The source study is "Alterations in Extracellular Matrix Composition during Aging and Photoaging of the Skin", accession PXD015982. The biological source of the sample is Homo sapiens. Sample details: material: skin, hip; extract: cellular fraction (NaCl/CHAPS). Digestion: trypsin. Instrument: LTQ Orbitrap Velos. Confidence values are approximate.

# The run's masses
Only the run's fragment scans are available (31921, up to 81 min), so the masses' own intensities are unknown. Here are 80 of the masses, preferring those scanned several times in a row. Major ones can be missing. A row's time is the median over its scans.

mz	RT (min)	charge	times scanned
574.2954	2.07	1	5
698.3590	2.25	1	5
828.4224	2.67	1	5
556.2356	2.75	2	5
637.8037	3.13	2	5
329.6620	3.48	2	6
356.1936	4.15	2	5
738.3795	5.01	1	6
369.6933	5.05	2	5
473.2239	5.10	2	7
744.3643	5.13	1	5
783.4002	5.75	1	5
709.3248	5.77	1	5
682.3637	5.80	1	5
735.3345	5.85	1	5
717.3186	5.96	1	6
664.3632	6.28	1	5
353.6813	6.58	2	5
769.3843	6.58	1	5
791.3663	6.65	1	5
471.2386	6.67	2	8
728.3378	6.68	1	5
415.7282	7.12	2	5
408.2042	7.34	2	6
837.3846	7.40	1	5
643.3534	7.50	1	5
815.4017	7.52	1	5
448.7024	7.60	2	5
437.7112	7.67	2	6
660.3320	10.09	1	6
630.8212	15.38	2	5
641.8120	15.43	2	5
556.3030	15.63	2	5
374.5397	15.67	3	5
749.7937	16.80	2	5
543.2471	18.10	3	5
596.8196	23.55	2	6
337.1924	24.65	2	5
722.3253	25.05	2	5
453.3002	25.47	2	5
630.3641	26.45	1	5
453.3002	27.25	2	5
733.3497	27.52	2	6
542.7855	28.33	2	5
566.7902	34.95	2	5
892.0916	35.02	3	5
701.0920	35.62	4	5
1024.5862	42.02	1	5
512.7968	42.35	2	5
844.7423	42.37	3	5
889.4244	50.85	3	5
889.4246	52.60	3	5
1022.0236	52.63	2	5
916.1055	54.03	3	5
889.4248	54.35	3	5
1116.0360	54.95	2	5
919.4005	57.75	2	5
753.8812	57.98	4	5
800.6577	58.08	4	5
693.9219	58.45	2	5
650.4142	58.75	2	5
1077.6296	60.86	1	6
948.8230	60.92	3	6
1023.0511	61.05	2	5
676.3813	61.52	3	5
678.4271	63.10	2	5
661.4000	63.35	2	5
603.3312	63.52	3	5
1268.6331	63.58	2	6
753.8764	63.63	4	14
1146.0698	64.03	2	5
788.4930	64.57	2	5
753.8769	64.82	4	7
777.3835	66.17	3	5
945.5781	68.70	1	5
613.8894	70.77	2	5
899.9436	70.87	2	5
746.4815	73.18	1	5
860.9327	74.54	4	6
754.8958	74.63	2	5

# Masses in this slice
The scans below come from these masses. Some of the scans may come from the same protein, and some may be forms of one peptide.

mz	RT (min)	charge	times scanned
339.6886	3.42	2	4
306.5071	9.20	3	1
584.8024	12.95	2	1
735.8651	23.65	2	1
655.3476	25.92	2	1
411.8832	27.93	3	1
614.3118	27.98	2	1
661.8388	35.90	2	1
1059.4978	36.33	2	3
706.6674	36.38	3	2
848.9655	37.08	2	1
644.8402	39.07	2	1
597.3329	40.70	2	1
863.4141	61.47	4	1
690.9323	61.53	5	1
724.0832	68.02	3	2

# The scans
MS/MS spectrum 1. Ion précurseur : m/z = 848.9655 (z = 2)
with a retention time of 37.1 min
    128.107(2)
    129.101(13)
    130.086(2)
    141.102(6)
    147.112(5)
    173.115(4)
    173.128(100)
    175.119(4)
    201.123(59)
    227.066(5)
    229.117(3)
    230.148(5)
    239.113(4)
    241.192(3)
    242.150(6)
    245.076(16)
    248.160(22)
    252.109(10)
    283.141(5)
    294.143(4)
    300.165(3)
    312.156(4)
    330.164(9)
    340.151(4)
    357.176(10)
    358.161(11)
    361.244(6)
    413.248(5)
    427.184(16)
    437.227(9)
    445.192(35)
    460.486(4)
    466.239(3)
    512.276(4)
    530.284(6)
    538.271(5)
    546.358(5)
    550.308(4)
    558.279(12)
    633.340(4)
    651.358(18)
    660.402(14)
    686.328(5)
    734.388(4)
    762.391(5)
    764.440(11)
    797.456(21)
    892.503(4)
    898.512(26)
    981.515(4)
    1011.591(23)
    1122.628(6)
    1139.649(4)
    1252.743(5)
What each peak is:
129.101: y1-H2O
130.086: y1-NH3
147.112: y1
173.128: a2
201.123: b2
227.066: ED-H2O internal
229.117: DL internal
230.148: y2-H2O
239.113: TH internal
242.150: LQ internal
245.076: ED internal
248.160: y2
252.109: HN internal
300.165: NK[Carbamidomethyl] internal
312.156: b3-H2O
330.164: b3
340.151: LED-H2O internal
357.176: DLQ internal
358.161: LED internal
361.244: y3
413.248: NK[Carbamidomethyl]I internal
427.184: b4-H2O
437.227: HNK[Carbamidomethyl] internal
445.192: b4
466.239: LTHN internal
530.284: a5
538.271: THNK[Carbamidomethyl] internal
546.358: y4
550.308: HNK[Carbamidomethyl]I internal
558.279: b5
660.402: y5
686.328: b6
797.456: y6
898.512: y7
1011.591: y8
1122.628: y9-NH3
1139.649: y9
1252.743: y10
Top candidate: SLEDLQLTHNK[Carbamidomethyl]ITK (0.90)
From: Lumican (LUM, P51884)

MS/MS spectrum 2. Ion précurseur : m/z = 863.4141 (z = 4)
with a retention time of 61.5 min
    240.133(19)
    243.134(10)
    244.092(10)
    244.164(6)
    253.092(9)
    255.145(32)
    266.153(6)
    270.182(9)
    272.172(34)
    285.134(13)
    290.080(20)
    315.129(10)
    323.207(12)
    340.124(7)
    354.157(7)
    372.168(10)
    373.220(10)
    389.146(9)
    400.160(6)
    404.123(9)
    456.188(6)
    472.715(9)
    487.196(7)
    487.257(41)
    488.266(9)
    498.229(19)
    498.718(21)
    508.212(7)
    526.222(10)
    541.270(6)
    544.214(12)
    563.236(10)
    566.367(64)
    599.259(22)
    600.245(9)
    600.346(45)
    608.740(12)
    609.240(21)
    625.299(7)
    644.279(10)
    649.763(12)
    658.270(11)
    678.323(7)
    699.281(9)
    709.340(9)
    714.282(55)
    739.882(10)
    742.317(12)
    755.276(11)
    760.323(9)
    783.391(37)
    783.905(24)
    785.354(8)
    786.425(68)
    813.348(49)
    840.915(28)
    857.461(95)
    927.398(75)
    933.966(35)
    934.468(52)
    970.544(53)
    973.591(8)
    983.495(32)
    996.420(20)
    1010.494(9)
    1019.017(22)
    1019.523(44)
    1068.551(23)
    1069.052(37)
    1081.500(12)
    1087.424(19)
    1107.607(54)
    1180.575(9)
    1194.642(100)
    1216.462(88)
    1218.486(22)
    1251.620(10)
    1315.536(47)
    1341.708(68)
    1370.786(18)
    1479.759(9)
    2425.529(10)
What each peak is:
244.092: NE internal
253.092: HD internal
255.145: y2-NH3
270.182: VVA internal
272.172: y2
285.134: FH internal
290.080: C[Carbamidomethyl]E internal
315.129: b3
340.124: DSH internal
354.157: SHF-H2O internal
372.168: SHF internal
373.220: y3
389.146: C[Carbamidomethyl]EV internal
400.160: FHD internal
404.123: NC[Carbamidomethyl]E internal
487.196: DSHF internal
487.257: y4
544.214: b9^2+
599.259: b5
600.346: y5
608.740: b10^2+
649.763: b11-NH3^2+
658.270: b11^2+
699.281: b12-NH3^2+
714.282: b6
739.882: y12^2+
783.391: y13^2+
785.354: a7
786.425: y6
813.348: b7
840.915: y14^2+
857.461: y7
927.398: b8
933.966: y16^2+
934.468: y16^2+ isotope
970.544: y8
983.495: y17^2+
1010.494: y18-NH3^2+
1019.017: y18^2+
1019.523: y18^2+ isotope
1068.551: y19^2+
1069.052: y19^2+ isotope
1087.424: b9
1107.607: y9
1194.642: y10
1216.462: b10
1315.536: b11
1341.708: y11
Top candidate: ANEFHDVNC[Carbamidomethyl]EVVAVSVDSHFSHLAWINTPR (0.99)
From: Thioredoxin-dependent peroxide reductase, mitochondrial (PRDX3, P30048)

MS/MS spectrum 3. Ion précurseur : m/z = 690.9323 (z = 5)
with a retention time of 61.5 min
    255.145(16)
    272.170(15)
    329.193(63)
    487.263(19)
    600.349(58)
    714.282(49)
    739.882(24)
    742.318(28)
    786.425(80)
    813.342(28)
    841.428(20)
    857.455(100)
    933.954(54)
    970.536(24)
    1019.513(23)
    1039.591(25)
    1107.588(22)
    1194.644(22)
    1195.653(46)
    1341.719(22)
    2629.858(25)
The same neutral mass as scan 2, at another charge and at about the same time. The peaks in common include that scan's y6, y7, y8, y9, y10, y11, y12^2+ and y16^2+.
What each peak is:
255.145: y2-NH3
272.170: y2
487.263: y4
600.349: y5
714.282: b6
739.882: y12^2+
786.425: y6
813.342: b7
857.455: y7
933.954: y16^2+
970.536: y8
1107.588: y9
1194.644: y10
1341.719: y11
Top candidate: ANEFHDVNC[Carbamidomethyl]EVVAVSVDSHFSHLAWINTPR (0.90)
From: Thioredoxin-dependent peroxide reductase, mitochondrial (PRDX3, P30048)

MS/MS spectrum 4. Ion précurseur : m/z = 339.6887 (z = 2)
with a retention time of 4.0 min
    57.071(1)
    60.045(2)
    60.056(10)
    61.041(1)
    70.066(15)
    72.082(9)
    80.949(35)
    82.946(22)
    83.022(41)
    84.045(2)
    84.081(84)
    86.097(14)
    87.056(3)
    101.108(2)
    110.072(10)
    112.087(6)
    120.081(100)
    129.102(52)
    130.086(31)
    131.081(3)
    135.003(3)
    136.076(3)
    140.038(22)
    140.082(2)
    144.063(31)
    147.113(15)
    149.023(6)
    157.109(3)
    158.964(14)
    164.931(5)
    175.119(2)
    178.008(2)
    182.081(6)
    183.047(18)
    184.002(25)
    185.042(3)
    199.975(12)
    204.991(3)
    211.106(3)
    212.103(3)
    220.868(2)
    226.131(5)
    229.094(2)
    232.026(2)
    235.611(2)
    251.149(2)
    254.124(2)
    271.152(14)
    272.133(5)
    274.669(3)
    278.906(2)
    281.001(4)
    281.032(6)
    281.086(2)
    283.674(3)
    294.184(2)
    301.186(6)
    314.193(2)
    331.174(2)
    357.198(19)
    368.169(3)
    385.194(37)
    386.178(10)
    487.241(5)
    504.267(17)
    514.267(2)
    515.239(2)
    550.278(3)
What each peak is:
84.081: immonium K-NH3
101.108: immonium K
112.087: immonium R-NH3
120.081: immonium F
129.102: y1-H2O
130.086: y1-NH3
147.113: y1
254.124: b3-NH3
271.152: b3
294.184: y2
331.174: prec-NH3^2+
357.198: a5
368.169: b5-NH3
385.194: b5
515.239: b6-NH3
Top candidate: GRGGGFK (0.75)
From: Fragile X messenger ribonucleoprotein 1 (FMR1, Q06787), if the peptide is right

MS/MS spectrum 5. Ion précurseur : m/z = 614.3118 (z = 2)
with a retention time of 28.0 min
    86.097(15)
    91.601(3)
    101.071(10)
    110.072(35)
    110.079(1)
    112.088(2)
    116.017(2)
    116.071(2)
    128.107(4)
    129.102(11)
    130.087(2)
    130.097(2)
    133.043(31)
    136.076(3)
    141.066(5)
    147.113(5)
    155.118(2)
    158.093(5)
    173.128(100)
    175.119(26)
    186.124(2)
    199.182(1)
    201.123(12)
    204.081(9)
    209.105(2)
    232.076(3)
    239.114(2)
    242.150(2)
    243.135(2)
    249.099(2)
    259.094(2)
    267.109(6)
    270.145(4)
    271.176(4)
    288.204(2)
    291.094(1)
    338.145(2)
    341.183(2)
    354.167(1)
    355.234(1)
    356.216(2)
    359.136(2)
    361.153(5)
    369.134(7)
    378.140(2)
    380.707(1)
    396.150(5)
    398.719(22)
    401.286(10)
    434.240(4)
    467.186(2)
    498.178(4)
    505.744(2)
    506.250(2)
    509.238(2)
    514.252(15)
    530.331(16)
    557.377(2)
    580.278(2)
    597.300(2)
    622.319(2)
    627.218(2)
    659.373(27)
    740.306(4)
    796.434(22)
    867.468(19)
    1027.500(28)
What each peak is:
86.097: immonium L/I
110.072: immonium H
112.088: immonium R-NH3
133.043: immonium C(cam)
158.093: y1-NH3
173.128: a2
175.119: y1
201.123: b2
204.081: C[Carbamidomethyl]A-CO internal
209.105: AH internal
232.076: C[Carbamidomethyl]A internal
239.114: HE-CO internal
243.135: EL internal
249.099: HE-H2O internal
259.094: EE internal
267.109: HE internal
271.176: y2-NH3
288.204: y2
338.145: AHE internal
356.216: ELL internal
361.153: b3
369.134: C[Carbamidomethyl]AH internal
378.140: HEE-H2O internal
396.150: HEE internal
398.719: y6^2+
401.286: y3
434.240: y7^2+
467.186: AHEE internal
498.178: C[Carbamidomethyl]AHE internal
505.744: y8-NH3^2+
506.250: y8-NH3^2+ isotope
509.238: HEEL internal
514.252: y8^2+
530.331: y4
659.373: y5
796.434: y6
867.468: y7
1027.500: y8
Top candidate: TVC[Carbamidomethyl]AHEELLR (0.99)
From: Microfibrillar-associated protein 2 (MFAP2, P55001)

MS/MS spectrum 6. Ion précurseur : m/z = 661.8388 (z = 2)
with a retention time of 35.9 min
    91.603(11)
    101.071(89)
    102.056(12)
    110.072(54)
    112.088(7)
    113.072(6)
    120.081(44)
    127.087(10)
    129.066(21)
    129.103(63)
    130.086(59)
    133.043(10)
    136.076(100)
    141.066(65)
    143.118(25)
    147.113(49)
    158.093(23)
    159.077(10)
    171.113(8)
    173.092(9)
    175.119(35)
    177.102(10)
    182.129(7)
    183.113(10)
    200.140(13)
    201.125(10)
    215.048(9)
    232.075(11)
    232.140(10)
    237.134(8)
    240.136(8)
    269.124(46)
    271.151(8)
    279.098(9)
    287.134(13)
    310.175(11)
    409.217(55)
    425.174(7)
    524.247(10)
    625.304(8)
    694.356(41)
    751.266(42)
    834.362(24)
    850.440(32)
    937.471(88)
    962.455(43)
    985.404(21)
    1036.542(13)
What each peak is:
101.071: immonium Q
112.088: immonium R-NH3
136.076: immonium Y
141.066: b2-H2O
143.118: GI-CO internal
158.093: y1-NH3
159.077: b2
171.113: GI internal
175.119: y1
269.124: b3-H2O
279.098: DY internal
287.134: b3
409.217: y3
524.247: y4
694.356: y6
850.440: y8
937.471: y9
1036.542: y10
Top candidate: GTQVSGVGIDYAR (0.99)
From: Thrombospondin-3 (THBS3, P49746)

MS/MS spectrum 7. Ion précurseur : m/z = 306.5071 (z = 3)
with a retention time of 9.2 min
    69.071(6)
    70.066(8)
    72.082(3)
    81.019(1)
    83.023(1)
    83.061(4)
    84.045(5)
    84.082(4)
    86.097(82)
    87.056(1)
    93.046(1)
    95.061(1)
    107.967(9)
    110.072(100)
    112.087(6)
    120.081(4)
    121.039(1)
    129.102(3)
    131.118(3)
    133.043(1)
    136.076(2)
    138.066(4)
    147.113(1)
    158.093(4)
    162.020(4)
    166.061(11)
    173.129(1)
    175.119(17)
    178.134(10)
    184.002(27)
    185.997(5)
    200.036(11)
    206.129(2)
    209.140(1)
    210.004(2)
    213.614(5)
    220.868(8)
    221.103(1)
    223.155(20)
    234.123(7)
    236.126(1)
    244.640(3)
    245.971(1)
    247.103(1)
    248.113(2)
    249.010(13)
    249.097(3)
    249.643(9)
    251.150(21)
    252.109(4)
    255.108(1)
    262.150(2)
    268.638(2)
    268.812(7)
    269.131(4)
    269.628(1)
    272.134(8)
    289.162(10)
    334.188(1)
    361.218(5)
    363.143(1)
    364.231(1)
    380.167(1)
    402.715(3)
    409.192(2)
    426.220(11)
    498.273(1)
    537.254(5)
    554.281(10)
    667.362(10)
What each peak is:
84.045: immonium Q-NH3
86.097: immonium L/I
87.056: immonium N
110.072: immonium H
112.087: immonium R-NH3
158.093: y1-NH3
175.119: y1
213.614: y3^2+
223.155: a2
251.150: b2
252.109: HN internal
268.812: y6^3+
269.131: y4-NH3^2+
272.134: y2-NH3
289.162: y2
334.188: y5^2+
364.231: b3
380.167: QHN internal
402.715: y6^2+
409.192: y3-NH3
426.220: y3
537.254: y4-NH3
554.281: y4
667.362: y5
Top candidate: IHLQHNR (0.99)
From: Lumican (LUM, P51884)

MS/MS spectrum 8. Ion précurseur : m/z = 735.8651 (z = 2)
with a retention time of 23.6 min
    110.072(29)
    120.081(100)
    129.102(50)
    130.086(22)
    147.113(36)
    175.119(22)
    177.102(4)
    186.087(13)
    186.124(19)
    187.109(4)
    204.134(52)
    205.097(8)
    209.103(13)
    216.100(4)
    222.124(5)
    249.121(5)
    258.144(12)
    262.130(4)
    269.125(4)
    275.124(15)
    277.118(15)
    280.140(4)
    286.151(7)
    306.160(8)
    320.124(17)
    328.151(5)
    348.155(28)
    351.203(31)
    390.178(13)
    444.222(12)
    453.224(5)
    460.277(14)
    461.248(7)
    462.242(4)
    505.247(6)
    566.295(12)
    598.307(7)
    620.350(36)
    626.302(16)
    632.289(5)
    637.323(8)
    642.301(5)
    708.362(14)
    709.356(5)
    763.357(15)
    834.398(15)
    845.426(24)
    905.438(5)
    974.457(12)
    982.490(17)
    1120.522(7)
What each peak is:
110.072: immonium H
120.081: immonium F
129.102: y1-H2O
130.086: y1-NH3
147.113: y1
177.102: a2
186.087: GQ internal
186.124: y2-H2O
187.109: y2-NH3
204.134: y2
205.097: b2
209.103: HA internal
216.100: SQ internal
275.124: HH internal
280.140: HAA internal
351.203: y3
390.178: b4
444.222: b9-H2O^2+
453.224: b9^2+
461.248: y4-H2O
462.242: y4-NH3
566.295: y5
598.307: a6
626.302: b6
637.323: y6
708.362: y7
763.357: b7
834.398: b8
845.426: y8
905.438: b9
974.457: b10-H2O
982.490: y9
1120.522: b11
Top candidate: FGQGVHHAASQFGK (0.99)
From: Suprabasin (SBSN, Q6UWP8)

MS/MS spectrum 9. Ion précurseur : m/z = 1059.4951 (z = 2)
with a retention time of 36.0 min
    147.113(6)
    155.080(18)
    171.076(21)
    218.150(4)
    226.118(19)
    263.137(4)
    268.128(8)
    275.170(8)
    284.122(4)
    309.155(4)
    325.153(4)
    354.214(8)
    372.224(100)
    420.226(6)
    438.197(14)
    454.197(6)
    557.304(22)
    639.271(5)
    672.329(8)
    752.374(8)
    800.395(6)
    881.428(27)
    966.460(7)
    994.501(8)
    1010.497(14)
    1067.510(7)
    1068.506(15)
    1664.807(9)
What each peak is:
147.113: y1
155.080: GP internal
171.076: P[Oxidation]G internal
218.150: y2
226.118: QP internal
268.128: P[Oxidation]GP internal
275.170: y3
309.155: GPPG internal
325.153: GPP[Oxidation]G internal
354.214: y4-H2O
372.224: y4
420.226: PPGPA internal
454.197: b5
557.304: y6
672.329: y7
800.395: y9
881.428: y20^2+
966.460: y22^2+
1010.497: y11
1067.510: y12
1664.807: y19
Top candidate: GEP[Oxidation]GPPGPAGFAGPP[Oxidation]GADGQPGAK (0.65)
From: Collagen alpha-1(I) chain (COL1A1, P02452), if the peptide is right

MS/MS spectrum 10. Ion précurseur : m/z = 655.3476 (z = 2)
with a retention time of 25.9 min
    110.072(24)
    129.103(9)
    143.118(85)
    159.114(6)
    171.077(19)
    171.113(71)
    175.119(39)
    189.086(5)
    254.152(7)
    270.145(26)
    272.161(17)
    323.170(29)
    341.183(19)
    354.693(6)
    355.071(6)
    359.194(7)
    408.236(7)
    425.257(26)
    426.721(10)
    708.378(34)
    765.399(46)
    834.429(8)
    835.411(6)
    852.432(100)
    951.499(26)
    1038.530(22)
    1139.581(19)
What each peak is:
110.072: immonium H
143.118: a2
171.077: TS-H2O internal
171.113: b2
175.119: y1
189.086: TS internal
254.152: b3-H2O
272.161: b3
341.183: b4-H2O
354.693: y6^2+
359.194: b4
408.236: y3-NH3
425.257: y3
426.721: y8^2+
708.378: y6
765.399: y7
835.411: y8-NH3
852.432: y8
951.499: y9
1038.530: y10
1139.581: y11
Top candidate: AVTSVSGPGEHLR (0.99)
From: Thrombospondin-3 (THBS3, P49746)

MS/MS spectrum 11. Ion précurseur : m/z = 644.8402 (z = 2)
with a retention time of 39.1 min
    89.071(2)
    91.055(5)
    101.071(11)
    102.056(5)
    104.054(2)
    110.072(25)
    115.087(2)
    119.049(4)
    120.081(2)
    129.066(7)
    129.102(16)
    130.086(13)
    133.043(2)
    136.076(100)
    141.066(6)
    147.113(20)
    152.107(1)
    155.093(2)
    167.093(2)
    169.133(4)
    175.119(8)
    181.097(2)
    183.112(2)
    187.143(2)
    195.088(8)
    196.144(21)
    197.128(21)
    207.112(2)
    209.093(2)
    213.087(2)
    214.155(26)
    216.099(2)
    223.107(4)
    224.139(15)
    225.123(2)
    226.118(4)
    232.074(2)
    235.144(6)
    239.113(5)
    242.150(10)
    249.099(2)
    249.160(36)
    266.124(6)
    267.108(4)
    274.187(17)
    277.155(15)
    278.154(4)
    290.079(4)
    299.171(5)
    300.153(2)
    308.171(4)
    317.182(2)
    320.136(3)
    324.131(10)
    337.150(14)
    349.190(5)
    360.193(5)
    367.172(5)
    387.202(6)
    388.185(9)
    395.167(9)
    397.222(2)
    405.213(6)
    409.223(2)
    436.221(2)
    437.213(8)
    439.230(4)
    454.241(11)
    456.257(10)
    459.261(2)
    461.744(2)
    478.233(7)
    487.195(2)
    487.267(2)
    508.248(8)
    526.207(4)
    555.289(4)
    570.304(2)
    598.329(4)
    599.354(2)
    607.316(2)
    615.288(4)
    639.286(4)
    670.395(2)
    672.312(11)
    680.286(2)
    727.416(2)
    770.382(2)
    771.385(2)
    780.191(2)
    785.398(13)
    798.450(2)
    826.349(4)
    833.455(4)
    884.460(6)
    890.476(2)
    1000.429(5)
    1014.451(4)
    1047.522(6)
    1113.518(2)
What each peak is:
101.071: a1
102.056: immonium E
104.054: immonium M
110.072: immonium H
129.102: y1-H2O
130.086: y1-NH3
136.076: immonium Y
147.113: y1
167.093: GH-CO internal
195.088: GH internal
214.155: a2
224.139: b2-H2O
225.123: b2-NH3
239.113: HE-CO internal
242.150: b2
249.099: HE-H2O internal
249.160: LY-CO internal
267.108: HE internal
277.155: LY internal
278.154: y2
308.171: LGH internal
324.131: GHE internal
349.190: y3
387.202: b3-H2O
388.185: b3-NH3
395.167: GHEA internal
397.222: b7-H2O^2+
405.213: b3
437.213: LGHE internal
461.744: b8-H2O^2+
478.233: y4
599.354: b5-H2O
615.288: y5
672.312: y6
785.398: y7
884.460: y8
1047.522: y9
Top candidate: QLYVLGHEAMK (0.99)
From: Ubiquitin-like modifier-activating enzyme 1 (UBA1, P22314)

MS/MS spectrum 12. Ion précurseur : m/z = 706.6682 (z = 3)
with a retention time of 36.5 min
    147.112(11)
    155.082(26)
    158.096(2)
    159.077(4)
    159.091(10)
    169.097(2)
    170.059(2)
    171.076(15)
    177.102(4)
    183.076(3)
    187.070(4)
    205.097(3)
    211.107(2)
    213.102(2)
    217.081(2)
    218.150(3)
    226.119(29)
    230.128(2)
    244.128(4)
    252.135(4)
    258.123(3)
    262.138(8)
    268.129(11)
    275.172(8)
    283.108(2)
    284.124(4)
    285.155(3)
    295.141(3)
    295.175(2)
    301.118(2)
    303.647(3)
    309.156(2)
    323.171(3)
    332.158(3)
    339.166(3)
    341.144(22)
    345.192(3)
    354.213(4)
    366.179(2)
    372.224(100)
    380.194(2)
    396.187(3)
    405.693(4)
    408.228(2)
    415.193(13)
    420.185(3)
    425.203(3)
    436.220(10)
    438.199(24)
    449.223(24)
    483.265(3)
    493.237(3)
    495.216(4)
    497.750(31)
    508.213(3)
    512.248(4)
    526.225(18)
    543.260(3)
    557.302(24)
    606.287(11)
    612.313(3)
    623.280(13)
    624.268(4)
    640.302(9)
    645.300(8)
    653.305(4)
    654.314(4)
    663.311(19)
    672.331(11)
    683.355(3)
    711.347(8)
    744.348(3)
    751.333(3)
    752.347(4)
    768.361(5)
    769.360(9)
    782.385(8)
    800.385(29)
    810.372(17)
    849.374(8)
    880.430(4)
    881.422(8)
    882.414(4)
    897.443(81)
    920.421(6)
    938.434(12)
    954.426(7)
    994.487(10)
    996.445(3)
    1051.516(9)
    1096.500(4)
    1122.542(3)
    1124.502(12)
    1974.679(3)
What each peak is:
147.112: y1
155.082: PG internal
159.077: a2
171.076: P[Oxidation]G internal
177.102: GF-CO internal
187.070: b2
205.097: GF internal
211.107: PP[Oxidation] internal
218.150: y2
226.119: QP internal
252.135: PGP internal
268.129: GPP[Oxidation] internal
275.172: y3
284.124: b3
309.156: GPPG internal
323.171: AGPP internal
341.144: b4
354.213: y4-H2O
372.224: y4
420.185: b5-H2O
438.199: b5
449.223: y10^2+
495.216: PPGADG internal
497.750: y11^2+
526.225: PGADGQ internal
557.302: y6
654.314: y7-H2O
672.331: y7
782.385: y9-H2O
800.385: y9
849.374: b10
880.430: y10-NH3
897.443: y10
994.487: y11
996.445: b11
1051.516: y12
1096.500: a13
1122.542: y13
1124.502: b13
Top candidate: GEPGPP[Oxidation]GP[Oxidation]AGFAGPPGADGQPGAK (0.40); GEPGP[Oxidation]P[Oxidation]GPAGFAGPPGADGQPGAK (0.15); GEP[Oxidation]GPP[Oxidation]GPAGFAGPPGADGQPGAK (0.10)
From: Collagen alpha-1(I) chain (COL1A1, P02452), if the peptide is right

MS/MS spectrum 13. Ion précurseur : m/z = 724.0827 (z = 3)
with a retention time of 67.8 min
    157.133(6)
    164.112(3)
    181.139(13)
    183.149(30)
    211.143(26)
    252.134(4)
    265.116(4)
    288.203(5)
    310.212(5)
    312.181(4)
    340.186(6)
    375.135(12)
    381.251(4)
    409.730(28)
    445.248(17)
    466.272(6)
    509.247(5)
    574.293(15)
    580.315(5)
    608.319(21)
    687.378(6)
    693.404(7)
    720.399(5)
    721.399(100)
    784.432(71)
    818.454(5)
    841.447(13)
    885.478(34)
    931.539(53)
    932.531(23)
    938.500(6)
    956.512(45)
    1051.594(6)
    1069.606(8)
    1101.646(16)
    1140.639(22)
What each peak is: none
Top candidate: no reliable match

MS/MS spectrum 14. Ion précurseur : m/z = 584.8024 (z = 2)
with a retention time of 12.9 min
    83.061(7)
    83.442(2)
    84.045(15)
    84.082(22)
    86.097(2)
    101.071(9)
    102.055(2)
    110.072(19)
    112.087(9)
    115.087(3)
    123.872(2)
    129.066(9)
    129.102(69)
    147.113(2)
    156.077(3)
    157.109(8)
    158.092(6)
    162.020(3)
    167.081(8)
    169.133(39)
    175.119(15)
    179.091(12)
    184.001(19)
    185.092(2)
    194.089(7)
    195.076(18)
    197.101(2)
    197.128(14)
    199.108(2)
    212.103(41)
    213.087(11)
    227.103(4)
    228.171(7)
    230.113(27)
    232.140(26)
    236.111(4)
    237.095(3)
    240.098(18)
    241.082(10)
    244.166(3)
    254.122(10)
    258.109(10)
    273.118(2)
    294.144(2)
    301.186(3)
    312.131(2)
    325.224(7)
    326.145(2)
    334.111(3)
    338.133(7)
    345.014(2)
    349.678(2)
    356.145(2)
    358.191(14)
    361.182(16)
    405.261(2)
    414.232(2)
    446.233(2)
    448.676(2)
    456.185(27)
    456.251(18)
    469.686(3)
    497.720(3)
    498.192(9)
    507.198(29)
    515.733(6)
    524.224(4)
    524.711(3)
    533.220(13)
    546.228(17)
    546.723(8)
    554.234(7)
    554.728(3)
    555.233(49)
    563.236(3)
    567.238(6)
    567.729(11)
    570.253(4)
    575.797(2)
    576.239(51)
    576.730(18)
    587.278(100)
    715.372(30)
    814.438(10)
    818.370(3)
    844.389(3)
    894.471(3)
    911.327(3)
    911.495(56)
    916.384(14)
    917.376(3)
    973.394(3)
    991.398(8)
What each peak is:
84.045: immonium E-H2O
84.082: immonium K-NH3
101.071: a1
102.055: immonium E
112.087: immonium R-NH3
157.109: y1-H2O
158.092: y1-NH3
175.119: y1
230.113: a2
232.140: y2
240.098: b2-H2O
241.082: b2-NH3
258.109: b2
294.144: y5^2+
325.224: PVK internal
338.133: b3-NH3
349.678: y6-NH3^2+
356.145: PEE internal
358.191: y6^2+
361.182: y3
456.251: y8^2+
570.253: y5-NH3
575.797: prec-H2O^2+
587.278: y5
715.372: y6
814.438: y7
894.471: y8-NH3
911.495: y8
Top candidate: QEPVKPEEGR (0.99)
From: Transforming protein RhoA (RHOA, P61586)

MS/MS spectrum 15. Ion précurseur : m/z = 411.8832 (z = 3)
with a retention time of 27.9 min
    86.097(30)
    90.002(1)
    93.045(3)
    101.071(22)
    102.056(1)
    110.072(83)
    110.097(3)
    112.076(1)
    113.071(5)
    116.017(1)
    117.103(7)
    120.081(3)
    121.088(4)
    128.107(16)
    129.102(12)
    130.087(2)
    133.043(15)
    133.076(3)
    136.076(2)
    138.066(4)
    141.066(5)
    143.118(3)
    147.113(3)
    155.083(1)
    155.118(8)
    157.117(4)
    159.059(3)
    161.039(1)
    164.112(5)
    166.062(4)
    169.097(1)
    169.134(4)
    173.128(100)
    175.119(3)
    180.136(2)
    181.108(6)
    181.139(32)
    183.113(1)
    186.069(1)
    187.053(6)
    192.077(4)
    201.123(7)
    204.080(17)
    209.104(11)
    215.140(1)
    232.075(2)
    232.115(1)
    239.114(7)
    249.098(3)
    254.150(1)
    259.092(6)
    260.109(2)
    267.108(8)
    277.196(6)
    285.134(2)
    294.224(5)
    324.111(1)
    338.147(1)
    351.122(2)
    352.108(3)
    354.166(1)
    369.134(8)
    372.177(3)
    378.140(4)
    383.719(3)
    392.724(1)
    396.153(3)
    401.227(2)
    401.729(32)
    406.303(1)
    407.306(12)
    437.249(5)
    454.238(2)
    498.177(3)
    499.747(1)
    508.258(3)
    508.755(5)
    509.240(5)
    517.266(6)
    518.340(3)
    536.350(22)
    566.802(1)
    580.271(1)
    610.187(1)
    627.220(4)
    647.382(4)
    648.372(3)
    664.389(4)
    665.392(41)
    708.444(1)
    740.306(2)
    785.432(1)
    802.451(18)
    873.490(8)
Against scan 5, this peptide measures about 6.02 Da heavier. The peaks in common include scan 5's b2. Shifted by that mass: scan 5's y1 to 181.139, y2 to 294.224, y3 to 407.306, y4 to 536.350, y5 to 665.392.
What each peak is:
86.097: immonium L/I
102.056: immonium E
110.072: immonium H
133.043: immonium C(cam)
164.112: y1-NH3
173.128: a2
181.108: AH-CO internal
181.139: y1
183.113: b2-H2O
201.123: b2
204.080: C[Carbamidomethyl]A-CO internal
209.104: AH internal
232.075: C[Carbamidomethyl]A internal
239.114: HE-CO internal
249.098: HE-H2O internal
259.092: EE internal
267.108: HE internal
277.196: y2-NH3
294.224: y2
338.147: AHE internal
354.166: EEL-H2O internal
369.134: C[Carbamidomethyl]AH internal
372.177: EEL internal
378.140: HEE-H2O internal
392.724: y6-H2O^2+
396.153: HEE internal
401.729: y6^2+
407.306: y3
437.249: y7^2+
498.177: C[Carbamidomethyl]AHE internal
508.258: y8-H2O^2+
508.755: y8-NH3^2+
517.266: y8^2+
518.340: y4-H2O
536.350: y4
566.802: y9^2+
647.382: y5-H2O
648.372: y5-NH3
665.392: y5
785.432: y6-NH3
802.451: y6
873.490: y7
Top candidate: TVC[Carbamidomethyl]AHEELLR[Label:13C(6)] (0.99)
From: Microfibrillar-associated protein 2 (MFAP2, P55001)

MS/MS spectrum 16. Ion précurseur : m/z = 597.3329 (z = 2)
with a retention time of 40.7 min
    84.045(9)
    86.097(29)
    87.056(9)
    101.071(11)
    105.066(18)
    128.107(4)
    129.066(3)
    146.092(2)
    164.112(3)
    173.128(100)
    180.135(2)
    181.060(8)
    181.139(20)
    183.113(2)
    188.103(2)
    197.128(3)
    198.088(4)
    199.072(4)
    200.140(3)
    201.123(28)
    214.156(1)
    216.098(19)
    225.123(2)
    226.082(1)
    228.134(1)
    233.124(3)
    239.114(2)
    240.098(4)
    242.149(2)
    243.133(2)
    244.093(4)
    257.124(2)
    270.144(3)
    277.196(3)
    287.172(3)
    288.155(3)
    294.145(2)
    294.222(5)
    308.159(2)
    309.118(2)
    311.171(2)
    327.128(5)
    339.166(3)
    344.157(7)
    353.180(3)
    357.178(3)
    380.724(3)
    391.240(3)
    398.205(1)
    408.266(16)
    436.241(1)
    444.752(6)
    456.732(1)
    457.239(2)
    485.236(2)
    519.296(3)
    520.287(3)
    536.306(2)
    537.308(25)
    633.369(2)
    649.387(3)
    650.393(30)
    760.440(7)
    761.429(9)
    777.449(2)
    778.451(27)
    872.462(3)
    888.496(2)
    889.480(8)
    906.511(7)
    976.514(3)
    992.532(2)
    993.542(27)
What each peak is:
84.045: immonium E-H2O
86.097: immonium L/I
87.056: immonium N
101.071: immonium Q
164.112: y1-NH3
173.128: a2
181.139: y1
183.113: b2-H2O
188.103: SQ-CO internal
198.088: SQ-H2O internal
200.140: NI-CO internal
201.123: b2
214.156: QI-CO internal
216.098: SQ internal
225.123: IE-H2O internal
226.082: EN-H2O internal
228.134: NI internal
242.149: QI internal
243.133: IE internal
244.093: EN internal
257.124: QQ internal
270.144: b3-H2O
277.196: y2-NH3
288.155: b3
294.222: y2
339.166: IEN-H2O internal
344.157: SQQ internal
357.178: IEN internal
380.724: y6-H2O^2+
391.240: y3-NH3
398.205: b4-H2O
408.266: y3
444.752: y7-H2O^2+
457.239: LSQQ internal
485.236: QIEN internal
519.296: y4-H2O
520.287: y4-NH3
537.308: y4
633.369: y5-NH3
650.393: y5
760.440: y6-H2O
761.429: y6-NH3
778.451: y6
888.496: y7-H2O
889.480: y7-NH3
906.511: y7
976.514: y8-NH3
993.542: y8
Top candidate: SLSQQIENIR[Label:13C(6)] (0.99)
From: Collagen alpha-1(I) chain (COL1A1, P02452)

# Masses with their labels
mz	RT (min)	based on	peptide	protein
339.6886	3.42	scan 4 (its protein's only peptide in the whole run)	GRGGGFK (uncertain)	FMR1, if the peptide is right (rests on one peptide)
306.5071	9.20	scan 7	IHLQHNR	LUM
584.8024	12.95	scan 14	QEPVKPEEGR	RHOA
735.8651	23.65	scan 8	FGQGVHHAASQFGK	SBSN
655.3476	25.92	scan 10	AVTSVSGPGEHLR	THBS3
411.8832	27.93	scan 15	TVC[Carbamidomethyl]AHEELLR[Label:13C(6)]	MFAP2
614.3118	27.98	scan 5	TVC[Carbamidomethyl]AHEELLR	MFAP2
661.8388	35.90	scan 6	GTQVSGVGIDYAR	THBS3
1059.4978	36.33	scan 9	GEP[Oxidation]GPPGPAGFAGPP[Oxidation]GADGQPGAK (uncertain)	COL1A1, if the peptide is right
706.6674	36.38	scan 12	GEPGPP[Oxidation]GP[Oxidation]AGFAGPPGADGQPGAK (only a guess)	COL1A1, if the peptide is right
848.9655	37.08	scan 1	SLEDLQLTHNK[Carbamidomethyl]ITK	LUM
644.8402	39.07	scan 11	QLYVLGHEAMK	UBA1
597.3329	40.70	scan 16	SLSQQIENIR[Label:13C(6)]	COL1A1
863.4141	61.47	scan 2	ANEFHDVNC[Carbamidomethyl]EVVAVSVDSHFSHLAWINTPR	PRDX3
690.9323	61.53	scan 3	ANEFHDVNC[Carbamidomethyl]EVVAVSVDSHFSHLAWINTPR	PRDX3
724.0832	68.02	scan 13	unknown	-

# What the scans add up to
- Scans 1 and 7: 2 peptides of Lumican (LUM, P51884). These scans cover residues 138-151 and 164-170 of its 338 residues.
- Scans 6 and 10: 2 peptides of Thrombospondin-3 (THBS3, P49746). These scans cover residues 350-362 and 834-846 of its 956 residues.